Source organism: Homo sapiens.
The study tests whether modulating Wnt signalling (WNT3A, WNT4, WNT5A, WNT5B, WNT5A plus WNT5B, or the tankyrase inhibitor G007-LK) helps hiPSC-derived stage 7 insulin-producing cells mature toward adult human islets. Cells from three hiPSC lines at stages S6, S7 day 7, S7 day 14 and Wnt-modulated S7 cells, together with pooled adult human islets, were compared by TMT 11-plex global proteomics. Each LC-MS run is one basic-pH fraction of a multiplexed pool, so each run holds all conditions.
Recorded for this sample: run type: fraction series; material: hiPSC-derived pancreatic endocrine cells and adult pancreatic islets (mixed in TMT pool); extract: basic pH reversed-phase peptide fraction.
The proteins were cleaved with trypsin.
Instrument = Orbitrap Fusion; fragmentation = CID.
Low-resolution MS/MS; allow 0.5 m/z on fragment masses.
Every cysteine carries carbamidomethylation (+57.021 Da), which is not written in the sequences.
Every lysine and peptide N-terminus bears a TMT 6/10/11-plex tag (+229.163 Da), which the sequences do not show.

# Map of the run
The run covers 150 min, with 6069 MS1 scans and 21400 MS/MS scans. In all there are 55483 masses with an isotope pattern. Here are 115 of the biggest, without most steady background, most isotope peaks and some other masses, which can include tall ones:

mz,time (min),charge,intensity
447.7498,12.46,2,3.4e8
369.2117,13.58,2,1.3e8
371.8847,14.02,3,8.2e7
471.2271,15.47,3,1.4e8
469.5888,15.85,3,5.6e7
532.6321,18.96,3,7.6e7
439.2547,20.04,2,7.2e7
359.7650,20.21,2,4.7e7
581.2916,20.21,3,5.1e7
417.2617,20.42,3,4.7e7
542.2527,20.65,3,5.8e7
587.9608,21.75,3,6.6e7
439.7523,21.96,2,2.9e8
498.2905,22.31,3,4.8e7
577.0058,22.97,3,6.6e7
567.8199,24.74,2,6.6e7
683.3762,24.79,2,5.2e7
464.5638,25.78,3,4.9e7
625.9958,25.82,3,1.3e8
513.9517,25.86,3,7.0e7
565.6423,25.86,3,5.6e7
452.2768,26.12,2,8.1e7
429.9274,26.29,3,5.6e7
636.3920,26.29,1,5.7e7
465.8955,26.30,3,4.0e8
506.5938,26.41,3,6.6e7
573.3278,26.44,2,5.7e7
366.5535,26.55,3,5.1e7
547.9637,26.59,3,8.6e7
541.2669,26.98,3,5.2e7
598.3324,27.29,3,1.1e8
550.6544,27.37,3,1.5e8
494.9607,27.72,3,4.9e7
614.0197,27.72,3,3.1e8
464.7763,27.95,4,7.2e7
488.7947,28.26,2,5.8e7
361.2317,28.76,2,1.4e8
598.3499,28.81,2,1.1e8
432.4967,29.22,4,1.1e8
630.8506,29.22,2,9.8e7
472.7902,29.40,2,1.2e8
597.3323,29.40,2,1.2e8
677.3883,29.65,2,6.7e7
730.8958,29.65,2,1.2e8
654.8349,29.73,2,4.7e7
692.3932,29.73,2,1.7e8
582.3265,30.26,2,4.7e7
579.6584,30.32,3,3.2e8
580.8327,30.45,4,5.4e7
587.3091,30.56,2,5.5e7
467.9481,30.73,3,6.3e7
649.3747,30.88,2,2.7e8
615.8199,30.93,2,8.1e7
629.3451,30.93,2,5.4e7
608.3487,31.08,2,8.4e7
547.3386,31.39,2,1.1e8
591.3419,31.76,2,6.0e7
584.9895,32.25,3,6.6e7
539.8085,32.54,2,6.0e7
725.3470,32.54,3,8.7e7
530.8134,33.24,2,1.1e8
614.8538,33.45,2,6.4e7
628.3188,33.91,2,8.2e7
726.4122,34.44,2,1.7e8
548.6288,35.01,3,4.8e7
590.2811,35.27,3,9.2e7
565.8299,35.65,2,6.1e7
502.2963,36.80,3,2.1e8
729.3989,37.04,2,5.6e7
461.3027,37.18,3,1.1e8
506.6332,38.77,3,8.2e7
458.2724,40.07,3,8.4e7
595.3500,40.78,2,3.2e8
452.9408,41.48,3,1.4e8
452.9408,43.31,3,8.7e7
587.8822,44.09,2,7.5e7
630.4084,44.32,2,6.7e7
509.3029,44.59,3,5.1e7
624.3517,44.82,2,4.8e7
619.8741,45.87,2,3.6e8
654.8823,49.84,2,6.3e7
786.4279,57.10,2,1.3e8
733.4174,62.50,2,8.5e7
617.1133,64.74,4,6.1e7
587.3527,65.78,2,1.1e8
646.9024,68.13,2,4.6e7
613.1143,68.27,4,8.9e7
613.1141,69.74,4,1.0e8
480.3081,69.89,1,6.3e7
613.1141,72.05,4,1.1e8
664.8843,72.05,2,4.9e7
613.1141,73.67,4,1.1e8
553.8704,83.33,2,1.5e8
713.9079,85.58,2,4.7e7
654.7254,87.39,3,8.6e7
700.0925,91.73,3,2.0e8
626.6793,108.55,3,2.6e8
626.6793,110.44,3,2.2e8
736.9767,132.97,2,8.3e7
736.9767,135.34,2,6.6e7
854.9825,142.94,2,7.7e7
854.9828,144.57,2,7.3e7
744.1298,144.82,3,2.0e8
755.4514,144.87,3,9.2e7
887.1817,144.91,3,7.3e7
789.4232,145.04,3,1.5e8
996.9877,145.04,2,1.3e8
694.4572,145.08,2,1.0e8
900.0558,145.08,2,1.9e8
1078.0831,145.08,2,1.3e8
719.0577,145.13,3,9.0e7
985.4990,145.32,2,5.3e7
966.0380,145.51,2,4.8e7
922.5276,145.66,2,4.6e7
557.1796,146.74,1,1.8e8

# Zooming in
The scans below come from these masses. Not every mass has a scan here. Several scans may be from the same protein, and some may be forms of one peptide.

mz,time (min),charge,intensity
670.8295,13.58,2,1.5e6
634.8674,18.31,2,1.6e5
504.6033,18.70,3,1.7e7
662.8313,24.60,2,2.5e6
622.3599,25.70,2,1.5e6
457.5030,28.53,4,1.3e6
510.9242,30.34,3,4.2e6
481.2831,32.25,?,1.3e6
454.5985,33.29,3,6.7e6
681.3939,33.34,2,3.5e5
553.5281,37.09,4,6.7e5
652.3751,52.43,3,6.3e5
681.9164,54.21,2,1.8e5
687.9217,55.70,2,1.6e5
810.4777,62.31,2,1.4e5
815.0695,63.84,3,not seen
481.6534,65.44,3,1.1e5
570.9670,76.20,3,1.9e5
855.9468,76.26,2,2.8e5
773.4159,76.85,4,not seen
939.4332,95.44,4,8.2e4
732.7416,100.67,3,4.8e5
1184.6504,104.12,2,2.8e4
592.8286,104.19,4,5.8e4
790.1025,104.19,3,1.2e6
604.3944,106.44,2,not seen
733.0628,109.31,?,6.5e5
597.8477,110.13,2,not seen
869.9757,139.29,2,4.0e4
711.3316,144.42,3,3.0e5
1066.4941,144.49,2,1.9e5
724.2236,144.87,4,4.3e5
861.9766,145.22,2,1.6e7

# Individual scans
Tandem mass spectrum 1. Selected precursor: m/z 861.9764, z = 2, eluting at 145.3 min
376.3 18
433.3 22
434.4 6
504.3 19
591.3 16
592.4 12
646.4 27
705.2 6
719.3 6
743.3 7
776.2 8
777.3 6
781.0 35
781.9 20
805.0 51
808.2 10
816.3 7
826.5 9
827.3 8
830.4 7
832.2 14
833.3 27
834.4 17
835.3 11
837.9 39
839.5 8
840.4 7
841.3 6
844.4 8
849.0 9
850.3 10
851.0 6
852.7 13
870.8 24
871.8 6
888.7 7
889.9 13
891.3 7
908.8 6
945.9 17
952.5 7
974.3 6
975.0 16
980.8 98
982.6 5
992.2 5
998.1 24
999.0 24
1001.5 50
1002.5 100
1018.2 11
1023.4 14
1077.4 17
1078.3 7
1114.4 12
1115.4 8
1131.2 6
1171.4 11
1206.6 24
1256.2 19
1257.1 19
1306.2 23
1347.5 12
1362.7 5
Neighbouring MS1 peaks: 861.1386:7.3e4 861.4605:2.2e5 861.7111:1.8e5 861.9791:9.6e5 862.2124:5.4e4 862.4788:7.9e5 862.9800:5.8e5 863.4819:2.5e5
Call: TSLDWWITDK (90%)
Source protein: Lysosome membrane protein 2 (SCARB2, Q14108)
Fragment ions: b4 646.4; y1 376.3; y6 1077.4; b9 1347.5; y6+i 1078.3; y4 705.2

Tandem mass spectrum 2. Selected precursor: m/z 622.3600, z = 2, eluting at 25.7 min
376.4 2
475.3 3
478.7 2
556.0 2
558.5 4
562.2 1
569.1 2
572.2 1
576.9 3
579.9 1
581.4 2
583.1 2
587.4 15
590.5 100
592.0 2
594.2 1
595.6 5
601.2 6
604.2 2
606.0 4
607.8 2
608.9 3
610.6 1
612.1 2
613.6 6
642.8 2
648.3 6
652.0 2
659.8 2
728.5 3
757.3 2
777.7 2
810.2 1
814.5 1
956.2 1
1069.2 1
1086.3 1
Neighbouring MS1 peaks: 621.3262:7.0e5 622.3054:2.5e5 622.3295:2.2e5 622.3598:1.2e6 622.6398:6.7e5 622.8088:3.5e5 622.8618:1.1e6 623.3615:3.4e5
Call: AAM[+15.9949]SYVK (90%)
Source protein: Isoform 2 of Cohesin subunit SA-2 (STAG2, Q8N3U4-2)
Fragment ions: y2 475.3; y1 376.4

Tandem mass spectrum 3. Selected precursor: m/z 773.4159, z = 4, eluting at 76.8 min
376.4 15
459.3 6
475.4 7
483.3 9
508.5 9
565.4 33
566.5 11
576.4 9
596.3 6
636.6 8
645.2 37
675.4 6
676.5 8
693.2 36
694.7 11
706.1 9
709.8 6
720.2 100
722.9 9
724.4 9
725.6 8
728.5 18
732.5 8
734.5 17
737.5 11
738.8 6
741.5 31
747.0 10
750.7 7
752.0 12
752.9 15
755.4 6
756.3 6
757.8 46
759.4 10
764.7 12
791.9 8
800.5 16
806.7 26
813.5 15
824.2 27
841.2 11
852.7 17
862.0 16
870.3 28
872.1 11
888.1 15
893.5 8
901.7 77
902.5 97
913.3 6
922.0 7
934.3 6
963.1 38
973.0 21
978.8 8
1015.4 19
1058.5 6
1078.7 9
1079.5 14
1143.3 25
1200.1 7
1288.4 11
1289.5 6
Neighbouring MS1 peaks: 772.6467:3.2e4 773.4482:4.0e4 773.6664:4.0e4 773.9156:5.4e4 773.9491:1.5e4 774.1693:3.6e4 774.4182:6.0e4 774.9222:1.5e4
Call: IQAGEIGEM[+15.9949]KDGVPEGAQLQGPVHR (99%)
Source protein: Y-box-binding protein 3 (YBX3, P16989)
Fragment ions: b13²⁺ 901.7; y12²⁺ 645.2; y6 693.2; y5 565.4; b11²⁺ 824.2; y7 806.7; b18²⁺ 1143.3; b15²⁺ 1015.4; b5 728.5; b12²⁺ 852.7; b17²⁺ 1079.5; y13²⁺ 694.7; y5+i 566.5; y4 508.5; y14²⁺ 722.9; y6-NH3 676.5; b19²⁺ 1200.1; y6-H2O 675.4; y11²⁺ 596.3

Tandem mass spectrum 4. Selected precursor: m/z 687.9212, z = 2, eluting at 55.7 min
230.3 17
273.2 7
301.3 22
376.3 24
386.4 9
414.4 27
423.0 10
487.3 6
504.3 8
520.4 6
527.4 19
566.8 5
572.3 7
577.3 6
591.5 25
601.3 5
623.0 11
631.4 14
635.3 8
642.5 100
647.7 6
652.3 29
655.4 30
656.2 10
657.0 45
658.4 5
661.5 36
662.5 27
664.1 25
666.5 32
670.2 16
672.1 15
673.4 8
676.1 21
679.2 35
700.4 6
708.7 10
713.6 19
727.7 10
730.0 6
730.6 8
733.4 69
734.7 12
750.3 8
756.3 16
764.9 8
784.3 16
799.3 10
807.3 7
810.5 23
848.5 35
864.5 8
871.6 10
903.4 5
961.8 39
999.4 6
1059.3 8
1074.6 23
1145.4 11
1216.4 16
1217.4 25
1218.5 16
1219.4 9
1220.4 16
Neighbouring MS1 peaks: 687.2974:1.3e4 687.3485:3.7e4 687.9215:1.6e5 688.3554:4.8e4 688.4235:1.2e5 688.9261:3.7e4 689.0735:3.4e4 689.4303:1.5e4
Call: AILDAASQK (99%)
Source protein: Guanine nucleotide exchange factor DBS (MCF2L, O15068)
Fragment ions: b4 642.5; y5 733.4; y7 961.8; y6 848.5; parent-H2O²⁺ 679.2; b2 414.4; y3 591.5; y1 376.3; y8 1074.6; b1 301.3; b3 527.4; b5 713.6; b6 784.3; b7 871.6; a2 386.4; y2 504.3; a1 273.2; y2-NH3 487.3

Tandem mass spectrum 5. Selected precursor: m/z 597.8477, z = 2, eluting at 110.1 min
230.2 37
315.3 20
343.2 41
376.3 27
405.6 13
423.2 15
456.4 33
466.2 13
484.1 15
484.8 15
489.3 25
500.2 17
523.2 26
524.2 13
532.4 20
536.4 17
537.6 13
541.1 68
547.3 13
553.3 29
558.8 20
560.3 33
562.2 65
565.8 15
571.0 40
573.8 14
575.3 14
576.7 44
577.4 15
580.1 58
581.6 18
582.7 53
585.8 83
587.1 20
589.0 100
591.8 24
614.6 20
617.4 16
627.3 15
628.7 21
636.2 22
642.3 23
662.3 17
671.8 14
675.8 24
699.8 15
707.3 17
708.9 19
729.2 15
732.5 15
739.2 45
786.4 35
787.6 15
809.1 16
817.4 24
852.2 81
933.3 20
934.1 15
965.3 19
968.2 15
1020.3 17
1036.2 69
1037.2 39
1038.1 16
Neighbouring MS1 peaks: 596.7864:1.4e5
Call: ILWSGFSR (99%)
Source protein: Extracellular calcium-sensing receptor (CASR, P41180)
Fragment ions: parent-H2O²⁺ 589.0; y7 852.2; y6 739.2; b1 343.2; b5 786.4; b2 456.4; y5 553.3; b3 642.3; b6 933.3; a1 315.3; b7 1020.3; b4 729.2; b6+i 934.1; y4 466.2

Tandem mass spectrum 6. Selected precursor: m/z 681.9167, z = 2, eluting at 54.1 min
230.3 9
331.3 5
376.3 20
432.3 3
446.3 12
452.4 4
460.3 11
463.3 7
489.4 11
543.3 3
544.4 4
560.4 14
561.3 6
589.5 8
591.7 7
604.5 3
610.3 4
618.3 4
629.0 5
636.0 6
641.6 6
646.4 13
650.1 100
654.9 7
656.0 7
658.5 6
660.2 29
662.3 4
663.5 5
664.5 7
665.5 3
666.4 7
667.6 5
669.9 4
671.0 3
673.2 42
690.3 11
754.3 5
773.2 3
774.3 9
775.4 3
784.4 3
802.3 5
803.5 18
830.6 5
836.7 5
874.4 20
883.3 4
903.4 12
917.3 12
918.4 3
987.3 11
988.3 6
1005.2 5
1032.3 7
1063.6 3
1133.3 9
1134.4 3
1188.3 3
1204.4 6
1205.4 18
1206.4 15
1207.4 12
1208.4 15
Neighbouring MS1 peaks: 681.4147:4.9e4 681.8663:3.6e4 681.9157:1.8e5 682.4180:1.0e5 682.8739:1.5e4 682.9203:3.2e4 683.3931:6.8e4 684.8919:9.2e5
Call: TETELALK (99%)
Source protein: von Willebrand factor A domain-containing protein 2 (VWA2, Q5GFL6)
Fragment ions: b6 874.4; y1 376.3; b5 803.5; y3 560.4; y6 903.4; y2 489.4; b2 460.3; b4 690.3; b1 331.3; a4 662.3; y6²⁺ 452.4; y5-H2O 784.4; a2 432.3

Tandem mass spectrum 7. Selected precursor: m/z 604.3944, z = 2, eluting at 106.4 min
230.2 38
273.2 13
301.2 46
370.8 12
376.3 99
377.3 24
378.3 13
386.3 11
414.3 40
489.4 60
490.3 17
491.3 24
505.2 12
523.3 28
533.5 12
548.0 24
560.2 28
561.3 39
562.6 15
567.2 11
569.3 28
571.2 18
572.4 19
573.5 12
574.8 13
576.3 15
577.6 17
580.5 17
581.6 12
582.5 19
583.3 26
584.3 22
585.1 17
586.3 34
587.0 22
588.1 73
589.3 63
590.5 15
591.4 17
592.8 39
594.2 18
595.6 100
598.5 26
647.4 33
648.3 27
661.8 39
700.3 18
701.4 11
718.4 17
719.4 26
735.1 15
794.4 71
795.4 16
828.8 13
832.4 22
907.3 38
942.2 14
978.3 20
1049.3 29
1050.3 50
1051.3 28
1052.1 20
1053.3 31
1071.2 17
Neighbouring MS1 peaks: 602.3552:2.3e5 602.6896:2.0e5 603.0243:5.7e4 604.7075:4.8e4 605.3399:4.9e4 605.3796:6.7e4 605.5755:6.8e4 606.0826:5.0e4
Call: AIFSALK (99%)
Source protein: Centrosomal protein of 57 kDa (CEP57, Q86XR8)
Fragment ions: parent-H2O²⁺ 595.6; y1 376.3; y5 794.4; y2 489.4; b1 301.2; b2 414.3; b3 561.3; y4 647.4; y3 560.2; b5 719.4; y1+i 377.3; b6 832.4; y2+i 490.3; y5+i 795.4; a1 273.2; a2 386.3

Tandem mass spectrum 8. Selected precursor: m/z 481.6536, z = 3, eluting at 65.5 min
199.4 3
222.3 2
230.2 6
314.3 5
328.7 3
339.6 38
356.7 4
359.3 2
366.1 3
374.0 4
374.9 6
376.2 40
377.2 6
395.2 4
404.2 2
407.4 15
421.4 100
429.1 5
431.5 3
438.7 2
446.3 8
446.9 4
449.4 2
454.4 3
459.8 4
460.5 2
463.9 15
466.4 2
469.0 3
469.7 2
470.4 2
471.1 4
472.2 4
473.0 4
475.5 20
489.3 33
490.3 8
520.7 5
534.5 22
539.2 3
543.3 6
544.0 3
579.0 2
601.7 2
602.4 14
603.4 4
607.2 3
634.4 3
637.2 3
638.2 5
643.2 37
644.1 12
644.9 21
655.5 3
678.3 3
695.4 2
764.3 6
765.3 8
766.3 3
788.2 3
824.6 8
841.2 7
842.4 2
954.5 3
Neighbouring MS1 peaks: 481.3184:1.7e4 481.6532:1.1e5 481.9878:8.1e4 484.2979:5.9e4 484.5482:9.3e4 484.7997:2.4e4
Call: LGRGVELIK (45%); RGLVGEIIK (20%); none of these (35%)
Different peptides fit this precursor.
Fragment ions, assuming the first: b6²⁺ 421.4; y1 376.2; y2 489.3; b8²⁺ 534.5; parent-H2O³⁺ 475.5; y3 602.4; y2+i 490.3; y1+i 377.2; y3+i 603.4; b7 954.5

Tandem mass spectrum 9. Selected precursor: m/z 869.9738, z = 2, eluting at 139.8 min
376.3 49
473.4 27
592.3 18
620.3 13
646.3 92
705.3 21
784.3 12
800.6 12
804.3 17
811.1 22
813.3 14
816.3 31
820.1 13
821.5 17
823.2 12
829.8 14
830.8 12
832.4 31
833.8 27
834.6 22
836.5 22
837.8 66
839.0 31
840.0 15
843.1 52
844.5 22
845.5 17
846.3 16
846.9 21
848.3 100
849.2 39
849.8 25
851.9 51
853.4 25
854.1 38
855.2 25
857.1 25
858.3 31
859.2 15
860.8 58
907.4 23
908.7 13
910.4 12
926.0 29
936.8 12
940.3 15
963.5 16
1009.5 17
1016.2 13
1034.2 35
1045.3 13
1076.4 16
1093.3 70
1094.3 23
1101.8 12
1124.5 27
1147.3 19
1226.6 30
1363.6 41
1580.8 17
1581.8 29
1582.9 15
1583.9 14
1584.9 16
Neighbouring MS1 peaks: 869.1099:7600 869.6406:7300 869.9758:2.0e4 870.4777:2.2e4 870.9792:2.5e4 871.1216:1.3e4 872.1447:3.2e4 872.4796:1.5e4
Call: TSLDWW[+15.9949]ITDK (45%); TSLDW[+15.9949]WITDK (5%); none of these (50%)
These differ only in where the modification sits.
Source protein: Lysosome membrane protein 2 (SCARB2, Q14108), if the peptide is right
Fragment ions, assuming the first: b4 646.3; y6 1093.3; parent-H2O²⁺ 860.8; y1 376.3; b9 1363.6; b5 832.4; y5 907.4; y6+i 1094.3; y4 705.3; y3 592.3; y6-NH3 1076.4

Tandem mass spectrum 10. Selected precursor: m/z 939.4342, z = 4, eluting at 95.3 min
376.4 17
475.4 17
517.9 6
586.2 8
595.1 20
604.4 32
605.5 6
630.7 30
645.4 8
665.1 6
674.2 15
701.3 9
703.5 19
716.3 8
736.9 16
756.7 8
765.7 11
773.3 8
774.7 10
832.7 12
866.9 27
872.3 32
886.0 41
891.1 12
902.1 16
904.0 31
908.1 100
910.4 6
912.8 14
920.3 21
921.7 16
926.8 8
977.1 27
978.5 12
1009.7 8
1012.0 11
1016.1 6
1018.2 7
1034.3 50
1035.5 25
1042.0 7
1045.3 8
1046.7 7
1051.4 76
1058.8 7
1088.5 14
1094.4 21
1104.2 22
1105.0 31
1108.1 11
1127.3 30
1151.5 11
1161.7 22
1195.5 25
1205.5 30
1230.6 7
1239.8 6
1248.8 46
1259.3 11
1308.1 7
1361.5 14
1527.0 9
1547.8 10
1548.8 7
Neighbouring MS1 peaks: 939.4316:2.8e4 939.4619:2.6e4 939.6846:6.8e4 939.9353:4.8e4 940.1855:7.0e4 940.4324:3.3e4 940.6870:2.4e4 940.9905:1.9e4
Call: NWDAGFGGPGASSNP[+15.9949]CSDSYHGPSANSEVEVK (40%); NWDAGFGGP[+15.9949]GASSNPCSDSYHGPSANSEVEVK (30%); none of these (30%)
These differ only in where the modification sits.
Source protein: Carboxypeptidase A2 (CPA2, P48052), if the peptide is right
Fragment ions, assuming the first: y24³⁺ 908.1; b8 1034.3; y21²⁺ 1248.8; y3 604.4; b21²⁺ or y20²⁺ 1205.5; y14²⁺ 866.9; y19²⁺ 1161.7; b10²⁺ 595.1; y4 703.5; y2 475.4; y1 376.4; b16-H2O²⁺ or y24-H2O³⁺ 902.1; y18³⁺ 736.9; y24²⁺ or b25²⁺ 1361.5; y5 or y21³⁺ 832.7; b18²⁺ 1012.0; b14 1547.8; b28²⁺ 1527.0; b5 773.3; b4 716.3; b3 645.4; b14+i 1548.8; b19-H2O²⁺ 1046.7; y3+i 605.5; y21-H2O²⁺ 1239.8

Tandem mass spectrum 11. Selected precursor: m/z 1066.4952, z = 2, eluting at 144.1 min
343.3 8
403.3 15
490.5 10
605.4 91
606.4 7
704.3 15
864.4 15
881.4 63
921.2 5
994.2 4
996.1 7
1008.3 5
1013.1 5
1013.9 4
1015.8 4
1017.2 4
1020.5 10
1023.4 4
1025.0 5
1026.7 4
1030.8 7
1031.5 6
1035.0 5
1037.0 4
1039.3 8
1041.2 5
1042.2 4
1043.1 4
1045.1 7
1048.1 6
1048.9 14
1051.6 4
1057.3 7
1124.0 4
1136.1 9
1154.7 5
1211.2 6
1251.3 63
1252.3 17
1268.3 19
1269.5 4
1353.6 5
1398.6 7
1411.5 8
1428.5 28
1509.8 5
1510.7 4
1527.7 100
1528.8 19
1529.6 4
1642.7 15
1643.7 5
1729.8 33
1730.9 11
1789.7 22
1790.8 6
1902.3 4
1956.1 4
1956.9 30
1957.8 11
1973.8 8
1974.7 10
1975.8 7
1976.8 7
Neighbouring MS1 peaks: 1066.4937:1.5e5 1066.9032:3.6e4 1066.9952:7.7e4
Call: LFDVCGSQDFESDLDR (99%)
Source protein: DNA repair protein RAD50 (RAD50, Q92878)
Fragment ions: y13 or b11 1527.7; y5 or b3 605.4; y7 881.4; b9 1251.3; b13 1729.8; y12 1428.5; y15 1789.7; y11 1268.3; b9+i 1252.3; b4 704.3; y3 403.3; y14 1642.7; b5 864.4; b13+i 1730.9; b2 490.5; b1 343.3; y12-NH3 1411.5; b10 1398.6; y15+i 1790.8; y14+i 1643.7

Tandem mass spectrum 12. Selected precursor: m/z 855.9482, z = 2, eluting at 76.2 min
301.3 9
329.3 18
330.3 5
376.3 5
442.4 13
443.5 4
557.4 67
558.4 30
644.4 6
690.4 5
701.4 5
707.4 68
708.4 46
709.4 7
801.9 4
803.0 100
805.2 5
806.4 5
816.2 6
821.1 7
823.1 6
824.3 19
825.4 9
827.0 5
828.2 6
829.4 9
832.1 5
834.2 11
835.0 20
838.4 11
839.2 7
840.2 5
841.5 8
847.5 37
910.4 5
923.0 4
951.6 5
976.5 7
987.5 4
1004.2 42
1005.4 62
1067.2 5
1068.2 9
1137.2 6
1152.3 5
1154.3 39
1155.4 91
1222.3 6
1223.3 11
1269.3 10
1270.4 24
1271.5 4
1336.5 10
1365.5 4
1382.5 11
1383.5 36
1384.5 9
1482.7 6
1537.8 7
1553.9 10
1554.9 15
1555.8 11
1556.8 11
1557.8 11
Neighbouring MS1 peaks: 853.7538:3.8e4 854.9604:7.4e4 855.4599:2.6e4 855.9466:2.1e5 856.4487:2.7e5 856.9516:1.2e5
Call: VIDSGTSDFALSNR (99%)
Source protein: Alpha-mannosidase 2x (MAN2A2, P49641)
Fragment ions: y6 707.4; b3 557.4; b8 1004.2; y11 1154.3; b3+i 558.4; b1 329.3; b2 442.4; y13 1382.5; y12 1269.3; a1 301.3; a8 976.5; b4 644.4; y3 376.3; b5 701.4; y6-NH3 690.4; y7-NH3 805.2; b2+i 443.5; y13-NH3 1365.5

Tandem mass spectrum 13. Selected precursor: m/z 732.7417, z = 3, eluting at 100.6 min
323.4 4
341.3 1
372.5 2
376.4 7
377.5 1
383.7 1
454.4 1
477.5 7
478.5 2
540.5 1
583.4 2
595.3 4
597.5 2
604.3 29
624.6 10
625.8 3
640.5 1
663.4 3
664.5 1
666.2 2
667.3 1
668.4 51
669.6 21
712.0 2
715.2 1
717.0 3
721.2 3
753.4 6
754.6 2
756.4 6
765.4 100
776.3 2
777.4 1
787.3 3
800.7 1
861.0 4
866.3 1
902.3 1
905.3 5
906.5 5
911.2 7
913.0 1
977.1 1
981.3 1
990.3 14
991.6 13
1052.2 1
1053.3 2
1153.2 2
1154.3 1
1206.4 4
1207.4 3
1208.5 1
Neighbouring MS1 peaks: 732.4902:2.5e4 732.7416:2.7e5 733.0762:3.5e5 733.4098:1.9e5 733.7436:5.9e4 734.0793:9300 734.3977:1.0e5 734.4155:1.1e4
Call: AAPAGAPPQPQDLEFTK (99%)
Source protein: Cytochrome b-c1 complex subunit 2, mitochondrial (UQCRC2, P22695)
Fragment ions: b7 or y11²⁺ 765.4; b6 668.4; y8²⁺ 604.3; b6+i 669.6; b9 990.3; y3 624.6; y2 477.5; b16²⁺ 911.2; y1 376.4; y4 753.4; b14²⁺ 787.3; y4+i 754.6; b5 597.5; y2+i 478.5; y1+i 377.5

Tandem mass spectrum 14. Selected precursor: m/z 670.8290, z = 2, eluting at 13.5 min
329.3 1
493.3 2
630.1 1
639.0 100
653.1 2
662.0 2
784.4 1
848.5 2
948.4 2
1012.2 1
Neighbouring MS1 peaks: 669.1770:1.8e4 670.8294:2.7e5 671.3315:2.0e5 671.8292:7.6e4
Call: VAM[+15.9949]TAEACSR (60%); none of these (40%)
Source protein: TNF receptor-associated factor 2 (TRAF2, Q12933), if the peptide is right
Fragment ions: y4 493.3; b6 848.5; parent-H2O²⁺ 662.0; b1 329.3

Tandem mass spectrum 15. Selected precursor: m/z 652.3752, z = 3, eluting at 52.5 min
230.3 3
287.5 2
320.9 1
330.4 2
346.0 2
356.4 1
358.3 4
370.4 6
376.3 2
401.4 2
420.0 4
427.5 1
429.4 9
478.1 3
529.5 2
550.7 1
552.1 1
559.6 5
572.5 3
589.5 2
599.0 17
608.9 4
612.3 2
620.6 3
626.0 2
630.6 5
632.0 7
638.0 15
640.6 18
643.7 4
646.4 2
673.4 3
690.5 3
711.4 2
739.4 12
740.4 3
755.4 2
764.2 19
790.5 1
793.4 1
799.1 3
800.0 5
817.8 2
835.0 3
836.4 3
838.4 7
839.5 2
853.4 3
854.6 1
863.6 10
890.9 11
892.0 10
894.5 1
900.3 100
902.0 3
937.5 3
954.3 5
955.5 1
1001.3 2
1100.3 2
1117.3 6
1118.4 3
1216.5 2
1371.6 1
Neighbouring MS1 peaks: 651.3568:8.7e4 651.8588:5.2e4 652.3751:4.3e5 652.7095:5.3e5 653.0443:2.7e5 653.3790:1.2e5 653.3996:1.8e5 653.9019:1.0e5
Call: GAAPNVVYTYTGKR (99%)
Source protein: Cleavage and polyadenylation specificity factor subunit 6 (CPSF6, Q16630)
Fragment ions: y11²⁺ 764.2; b5 640.6; b6 739.4; b13²⁺ 890.9; b3 429.4; b7 838.4; y7²⁺ 559.6; y8²⁺ 608.9; b2 358.3; b7²⁺ 420.0; y6-NH3 937.5; y4 690.5; y13²⁺ 835.0; y5 853.4; y3-NH3 572.5; y4-NH3 673.4; b6+i 740.4; y5-NH3 836.4; parent-H2O³⁺ 646.4; a6 711.4; b7+i 839.5; y3 589.5

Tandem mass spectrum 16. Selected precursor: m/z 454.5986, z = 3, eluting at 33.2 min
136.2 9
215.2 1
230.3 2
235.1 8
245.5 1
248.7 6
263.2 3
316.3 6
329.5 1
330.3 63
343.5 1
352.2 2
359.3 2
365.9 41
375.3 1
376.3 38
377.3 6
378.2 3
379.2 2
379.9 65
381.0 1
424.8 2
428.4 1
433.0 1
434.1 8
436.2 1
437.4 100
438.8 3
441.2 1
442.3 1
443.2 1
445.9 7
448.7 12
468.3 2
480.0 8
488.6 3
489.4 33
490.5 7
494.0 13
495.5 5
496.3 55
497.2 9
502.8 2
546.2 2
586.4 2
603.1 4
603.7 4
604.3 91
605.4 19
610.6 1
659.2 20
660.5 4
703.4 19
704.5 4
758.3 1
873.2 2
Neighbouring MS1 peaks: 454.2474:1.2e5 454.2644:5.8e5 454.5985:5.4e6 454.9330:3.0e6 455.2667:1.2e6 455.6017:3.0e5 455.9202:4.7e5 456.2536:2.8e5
Call: EHYVDLK (99%)
Source protein: Nucleoside diphosphate kinase A (NME1, P15531) (or a close relative)
Fragment ions: b5²⁺ 437.4; y3 604.3; b4²⁺ 379.9; b3²⁺ 330.3; b2 496.3; y1 376.3; y2 489.4; b3 659.2; y3+i 605.4; y4 703.4; b6²⁺ 494.0; parent-H2O³⁺ 448.7; b2+i 497.2; imm(Y) 136.2; y5²⁺ 434.1; y2+i 490.5; b2²⁺ 248.7; y1+i 377.3; y4+i 704.5; y4²⁺ 352.2; y3-H2O 586.4

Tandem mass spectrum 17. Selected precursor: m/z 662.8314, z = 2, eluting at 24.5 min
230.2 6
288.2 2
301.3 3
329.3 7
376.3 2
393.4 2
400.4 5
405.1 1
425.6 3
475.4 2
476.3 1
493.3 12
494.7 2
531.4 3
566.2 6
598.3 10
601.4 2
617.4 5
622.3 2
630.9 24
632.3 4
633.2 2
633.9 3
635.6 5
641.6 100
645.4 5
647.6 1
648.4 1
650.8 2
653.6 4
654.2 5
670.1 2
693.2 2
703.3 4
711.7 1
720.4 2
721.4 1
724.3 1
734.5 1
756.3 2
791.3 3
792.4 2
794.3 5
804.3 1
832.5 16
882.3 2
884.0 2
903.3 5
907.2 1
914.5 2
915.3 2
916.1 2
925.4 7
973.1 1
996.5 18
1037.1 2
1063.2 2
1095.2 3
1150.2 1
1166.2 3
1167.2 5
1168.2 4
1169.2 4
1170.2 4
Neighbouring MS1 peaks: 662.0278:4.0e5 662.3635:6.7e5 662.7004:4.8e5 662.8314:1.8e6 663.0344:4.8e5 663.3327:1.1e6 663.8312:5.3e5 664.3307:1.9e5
Call: VAMTAEACSR (99%)
Source protein: TNF receptor-associated factor 2 (TRAF2, Q12933)
Fragment ions: y9 996.5; b6 832.5; y4 493.3; b1 329.3; y8 925.4; b2 400.4; y7 794.3; b7 903.3; b4 632.3; b5 703.3; b3 531.4; a1 301.3; y5 622.3; y6 693.2

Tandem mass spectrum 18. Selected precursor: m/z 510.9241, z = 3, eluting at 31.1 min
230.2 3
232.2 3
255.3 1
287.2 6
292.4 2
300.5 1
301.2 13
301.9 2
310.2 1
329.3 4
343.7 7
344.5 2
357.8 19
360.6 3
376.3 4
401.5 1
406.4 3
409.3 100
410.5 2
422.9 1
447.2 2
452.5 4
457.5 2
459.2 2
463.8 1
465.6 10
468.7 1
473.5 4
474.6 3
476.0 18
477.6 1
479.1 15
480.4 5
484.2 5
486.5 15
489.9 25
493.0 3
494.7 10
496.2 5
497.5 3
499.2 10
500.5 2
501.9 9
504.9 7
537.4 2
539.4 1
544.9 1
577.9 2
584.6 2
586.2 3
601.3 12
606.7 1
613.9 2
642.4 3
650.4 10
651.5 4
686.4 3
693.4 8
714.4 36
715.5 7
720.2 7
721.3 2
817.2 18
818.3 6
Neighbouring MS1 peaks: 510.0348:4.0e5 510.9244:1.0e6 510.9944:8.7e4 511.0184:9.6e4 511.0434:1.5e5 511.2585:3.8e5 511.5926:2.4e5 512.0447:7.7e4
Call: M[+15.9949]SHLPPDFEGR (98%)
Source protein: Vacuolar protein sorting-associated protein 28 homolog (VPS28, Q9UK41)
Fragment ions: y7²⁺ 409.3; b4 714.4; b4²⁺ 357.8; y7 817.2; b3²⁺ 301.2; b3 601.3; b9²⁺ 650.4; y8²⁺ 465.6; y6 720.2; b4+i 715.5; y7+i 818.3; b5²⁺ 406.4; y2 232.2; y6²⁺ 360.6; y6+i 721.3

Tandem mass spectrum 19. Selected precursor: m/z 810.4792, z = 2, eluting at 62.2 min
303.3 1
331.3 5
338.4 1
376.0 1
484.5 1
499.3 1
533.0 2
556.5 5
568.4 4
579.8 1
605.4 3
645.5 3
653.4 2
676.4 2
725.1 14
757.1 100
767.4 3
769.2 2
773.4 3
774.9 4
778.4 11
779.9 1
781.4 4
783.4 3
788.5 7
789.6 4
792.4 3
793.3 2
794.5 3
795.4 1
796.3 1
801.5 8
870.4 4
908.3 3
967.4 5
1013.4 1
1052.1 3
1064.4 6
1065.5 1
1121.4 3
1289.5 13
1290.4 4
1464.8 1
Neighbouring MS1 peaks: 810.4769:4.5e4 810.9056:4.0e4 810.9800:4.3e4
Call: TPAGPPPPPPPPLR (99%)
Source protein: WAS/WASL-interacting protein family member 2 (WIPF2, Q8TF74)
Fragment ions: y13 1289.5; parent-H2O²⁺ 801.5; y10 1064.4; y9 967.4; b1 331.3; y13+i 1290.4; y8 870.4; y13²⁺ 645.5; y11 1121.4; y7 773.4; y10²⁺ 533.0; y6 676.4; y10+i 1065.5

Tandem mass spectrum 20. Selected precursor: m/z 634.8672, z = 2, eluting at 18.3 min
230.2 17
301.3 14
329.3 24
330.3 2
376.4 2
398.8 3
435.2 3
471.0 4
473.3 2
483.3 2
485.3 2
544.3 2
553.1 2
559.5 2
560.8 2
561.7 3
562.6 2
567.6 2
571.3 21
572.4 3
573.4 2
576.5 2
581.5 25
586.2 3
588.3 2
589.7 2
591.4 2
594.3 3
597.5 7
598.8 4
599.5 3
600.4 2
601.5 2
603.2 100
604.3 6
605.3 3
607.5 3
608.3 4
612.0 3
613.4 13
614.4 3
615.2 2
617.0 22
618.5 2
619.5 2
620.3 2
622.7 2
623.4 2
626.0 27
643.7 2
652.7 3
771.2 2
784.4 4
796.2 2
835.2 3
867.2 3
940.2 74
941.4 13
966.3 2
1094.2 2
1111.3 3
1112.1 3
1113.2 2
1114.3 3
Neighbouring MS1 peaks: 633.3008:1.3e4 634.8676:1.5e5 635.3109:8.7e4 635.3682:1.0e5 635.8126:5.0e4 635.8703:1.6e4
Call: VPGNQAAVQR (99%)
Source protein: Chromodomain-helicase-DNA-binding protein 8 (CHD8, Q9HCK8)
Fragment ions: y9 940.2; parent-H2O²⁺ 626.0; b1 329.3; a1 301.3; y9+i 941.4; b7 867.2; b6 796.2

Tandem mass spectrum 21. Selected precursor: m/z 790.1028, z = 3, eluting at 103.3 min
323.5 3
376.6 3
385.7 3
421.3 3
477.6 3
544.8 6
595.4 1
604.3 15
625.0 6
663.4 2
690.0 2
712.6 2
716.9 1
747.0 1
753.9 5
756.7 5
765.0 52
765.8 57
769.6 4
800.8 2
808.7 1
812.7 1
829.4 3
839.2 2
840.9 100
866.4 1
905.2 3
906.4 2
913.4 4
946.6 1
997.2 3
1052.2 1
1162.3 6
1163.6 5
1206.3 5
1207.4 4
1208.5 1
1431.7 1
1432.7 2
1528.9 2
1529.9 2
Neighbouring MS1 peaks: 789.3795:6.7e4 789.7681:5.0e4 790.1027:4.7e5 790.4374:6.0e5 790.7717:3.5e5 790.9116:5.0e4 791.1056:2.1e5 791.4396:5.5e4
Against scan 13, the neutral mass is about 172.08 Da heavier. The peaks in common include scan 13's y1, y2 and y4. Shifted by that mass, divided by the ion's charge: that scan's b5 to 769.6 (b7 here), b6 to 840.9 (b8 here), b16²⁺ to 997.2 (b18²⁺ here).
Call: ATAAPAGAPPQPQDLEFTK (99%)
Source protein: Cytochrome b-c1 complex subunit 2, mitochondrial (UQCRC2, P22695)
Fragment ions: b8 840.9; y11²⁺ 765.0; y4 753.9; b7 769.6; y15²⁺ 913.4; y13²⁺ 829.4; y2 477.6; y1 376.6; b18²⁺ 997.2

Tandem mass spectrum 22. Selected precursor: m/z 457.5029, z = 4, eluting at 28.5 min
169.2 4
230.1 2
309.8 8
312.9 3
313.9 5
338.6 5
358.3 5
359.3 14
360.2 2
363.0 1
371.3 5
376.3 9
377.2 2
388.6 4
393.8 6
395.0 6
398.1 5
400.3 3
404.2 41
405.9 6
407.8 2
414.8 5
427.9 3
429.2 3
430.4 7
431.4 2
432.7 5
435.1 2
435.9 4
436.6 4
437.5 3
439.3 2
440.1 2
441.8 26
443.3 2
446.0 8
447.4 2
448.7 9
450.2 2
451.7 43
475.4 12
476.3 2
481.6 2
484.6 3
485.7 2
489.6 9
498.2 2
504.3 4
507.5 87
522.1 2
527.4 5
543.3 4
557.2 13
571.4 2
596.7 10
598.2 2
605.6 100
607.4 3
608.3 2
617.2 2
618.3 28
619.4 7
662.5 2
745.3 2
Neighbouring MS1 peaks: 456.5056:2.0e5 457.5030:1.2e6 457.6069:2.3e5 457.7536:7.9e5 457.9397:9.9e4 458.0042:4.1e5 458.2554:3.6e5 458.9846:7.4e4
Call: EVCPVTHRPALYR (99%)
Source protein: Vacuolar protein sorting-associated protein 72 homolog (VPS72, Q15906)
Fragment ions: y10²⁺ 605.6; y8²⁺ 507.5; y10³⁺ 404.2; b3 618.3; b1 359.3; y9²⁺ 557.2; b3²⁺ 309.8; y4-H2O 504.3; b1+i 360.2

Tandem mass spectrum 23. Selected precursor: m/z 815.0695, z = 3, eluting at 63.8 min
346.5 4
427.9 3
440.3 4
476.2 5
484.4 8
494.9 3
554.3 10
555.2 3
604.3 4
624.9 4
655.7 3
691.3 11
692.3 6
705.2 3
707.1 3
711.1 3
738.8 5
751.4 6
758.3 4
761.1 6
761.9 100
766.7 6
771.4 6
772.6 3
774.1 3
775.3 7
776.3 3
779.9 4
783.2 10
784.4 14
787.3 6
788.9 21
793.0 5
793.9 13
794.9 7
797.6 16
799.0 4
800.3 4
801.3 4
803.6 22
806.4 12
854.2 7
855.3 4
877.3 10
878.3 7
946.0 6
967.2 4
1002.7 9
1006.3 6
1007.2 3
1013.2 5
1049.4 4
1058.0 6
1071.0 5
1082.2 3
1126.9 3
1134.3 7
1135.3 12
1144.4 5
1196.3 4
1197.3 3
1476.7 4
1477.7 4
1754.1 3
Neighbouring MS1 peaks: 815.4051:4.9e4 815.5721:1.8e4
Call: VFQGTDEQLNDLYHNHQR (99%)
Source protein: DNA repair protein RAD50 (RAD50, Q92878)
Fragment ions: b17²⁺ 1135.3; y5 691.3; y4 554.3; b6 877.3; b15²⁺ 1002.7; b6+i 878.3; y6 854.2; y17²⁺ 1058.0; b7 1006.3; y5+i 692.3; b16²⁺ 1071.0; b11²⁺ 738.8; b2 476.2; b11 1476.7; b3 604.3; y9 1196.3; y6+i 855.3; y7 967.2; b11+i 1477.7; b7+i 1007.2; y9+i 1197.3; y4+i 555.2

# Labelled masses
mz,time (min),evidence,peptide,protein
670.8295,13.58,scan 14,VAM[+15.9949]TAEACSR (uncertain),"TRAF2, if the peptide is right"
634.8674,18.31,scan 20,VPGNQAAVQR,CHD8
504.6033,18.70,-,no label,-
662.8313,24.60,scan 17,VAMTAEACSR,TRAF2
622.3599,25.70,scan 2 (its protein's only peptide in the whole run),AAM[+15.9949]SYVK,STAG2 (rests on one peptide)
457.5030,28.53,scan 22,EVCPVTHRPALYR,VPS72
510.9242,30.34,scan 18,M[+15.9949]SHLPPDFEGR,VPS28
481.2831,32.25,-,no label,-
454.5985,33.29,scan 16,EHYVDLK,NME1 (or a close relative)
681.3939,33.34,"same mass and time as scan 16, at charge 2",EHYVDLK,NME1 (or a close relative)
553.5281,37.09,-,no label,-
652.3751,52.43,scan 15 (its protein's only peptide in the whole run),GAAPNVVYTYTGKR,CPSF6 (rests on one peptide)
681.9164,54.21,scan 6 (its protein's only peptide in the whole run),TETELALK,VWA2 (rests on one peptide)
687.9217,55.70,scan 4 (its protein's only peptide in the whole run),AILDAASQK,MCF2L (rests on one peptide)
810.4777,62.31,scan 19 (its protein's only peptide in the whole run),TPAGPPPPPPPPLR,WIPF2 (rests on one peptide)
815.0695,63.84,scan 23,VFQGTDEQLNDLYHNHQR,RAD50
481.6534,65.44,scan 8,LGRGVELIK (only a guess),-
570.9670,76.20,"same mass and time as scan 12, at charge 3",VIDSGTSDFALSNR,MAN2A2
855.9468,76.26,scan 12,VIDSGTSDFALSNR,MAN2A2
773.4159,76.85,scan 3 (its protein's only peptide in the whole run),IQAGEIGEM[+15.9949]KDGVPEGAQLQGPVHR,YBX3 (rests on one peptide)
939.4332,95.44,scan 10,NWDAGFGGPGASSNP[+15.9949]CSDSYHGPSANSEVEVK (only a guess),"CPA2, if the peptide is right"
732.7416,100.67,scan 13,AAPAGAPPQPQDLEFTK,UQCRC2
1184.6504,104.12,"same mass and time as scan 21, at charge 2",ATAAPAGAPPQPQDLEFTK,UQCRC2
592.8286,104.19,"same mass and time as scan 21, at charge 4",ATAAPAGAPPQPQDLEFTK,UQCRC2
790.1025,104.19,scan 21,ATAAPAGAPPQPQDLEFTK,UQCRC2
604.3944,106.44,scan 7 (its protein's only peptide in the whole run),AIFSALK,CEP57 (rests on one peptide)
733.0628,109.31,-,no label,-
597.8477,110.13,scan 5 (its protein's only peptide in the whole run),ILWSGFSR,CASR (rests on one peptide)
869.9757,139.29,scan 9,TSLDWW[+15.9949]ITDK (only a guess),"SCARB2, if the peptide is right"
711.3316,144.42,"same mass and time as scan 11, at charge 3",LFDVCGSQDFESDLDR,RAD50
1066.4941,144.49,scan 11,LFDVCGSQDFESDLDR,RAD50
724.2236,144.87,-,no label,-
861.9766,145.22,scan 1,TSLDWWITDK,SCARB2

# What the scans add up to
- Scans 11 and 23: 2 peptides of DNA repair protein RAD50 (RAD50, Q92878). These scans cover residues 296-313 and 629-644 of its 1312 residues.
- Scans 13 and 21: 2 peptides of Cytochrome b-c1 complex subunit 2, mitochondrial (UQCRC2, P22695). These scans cover residues 24-42 of its 453 residues.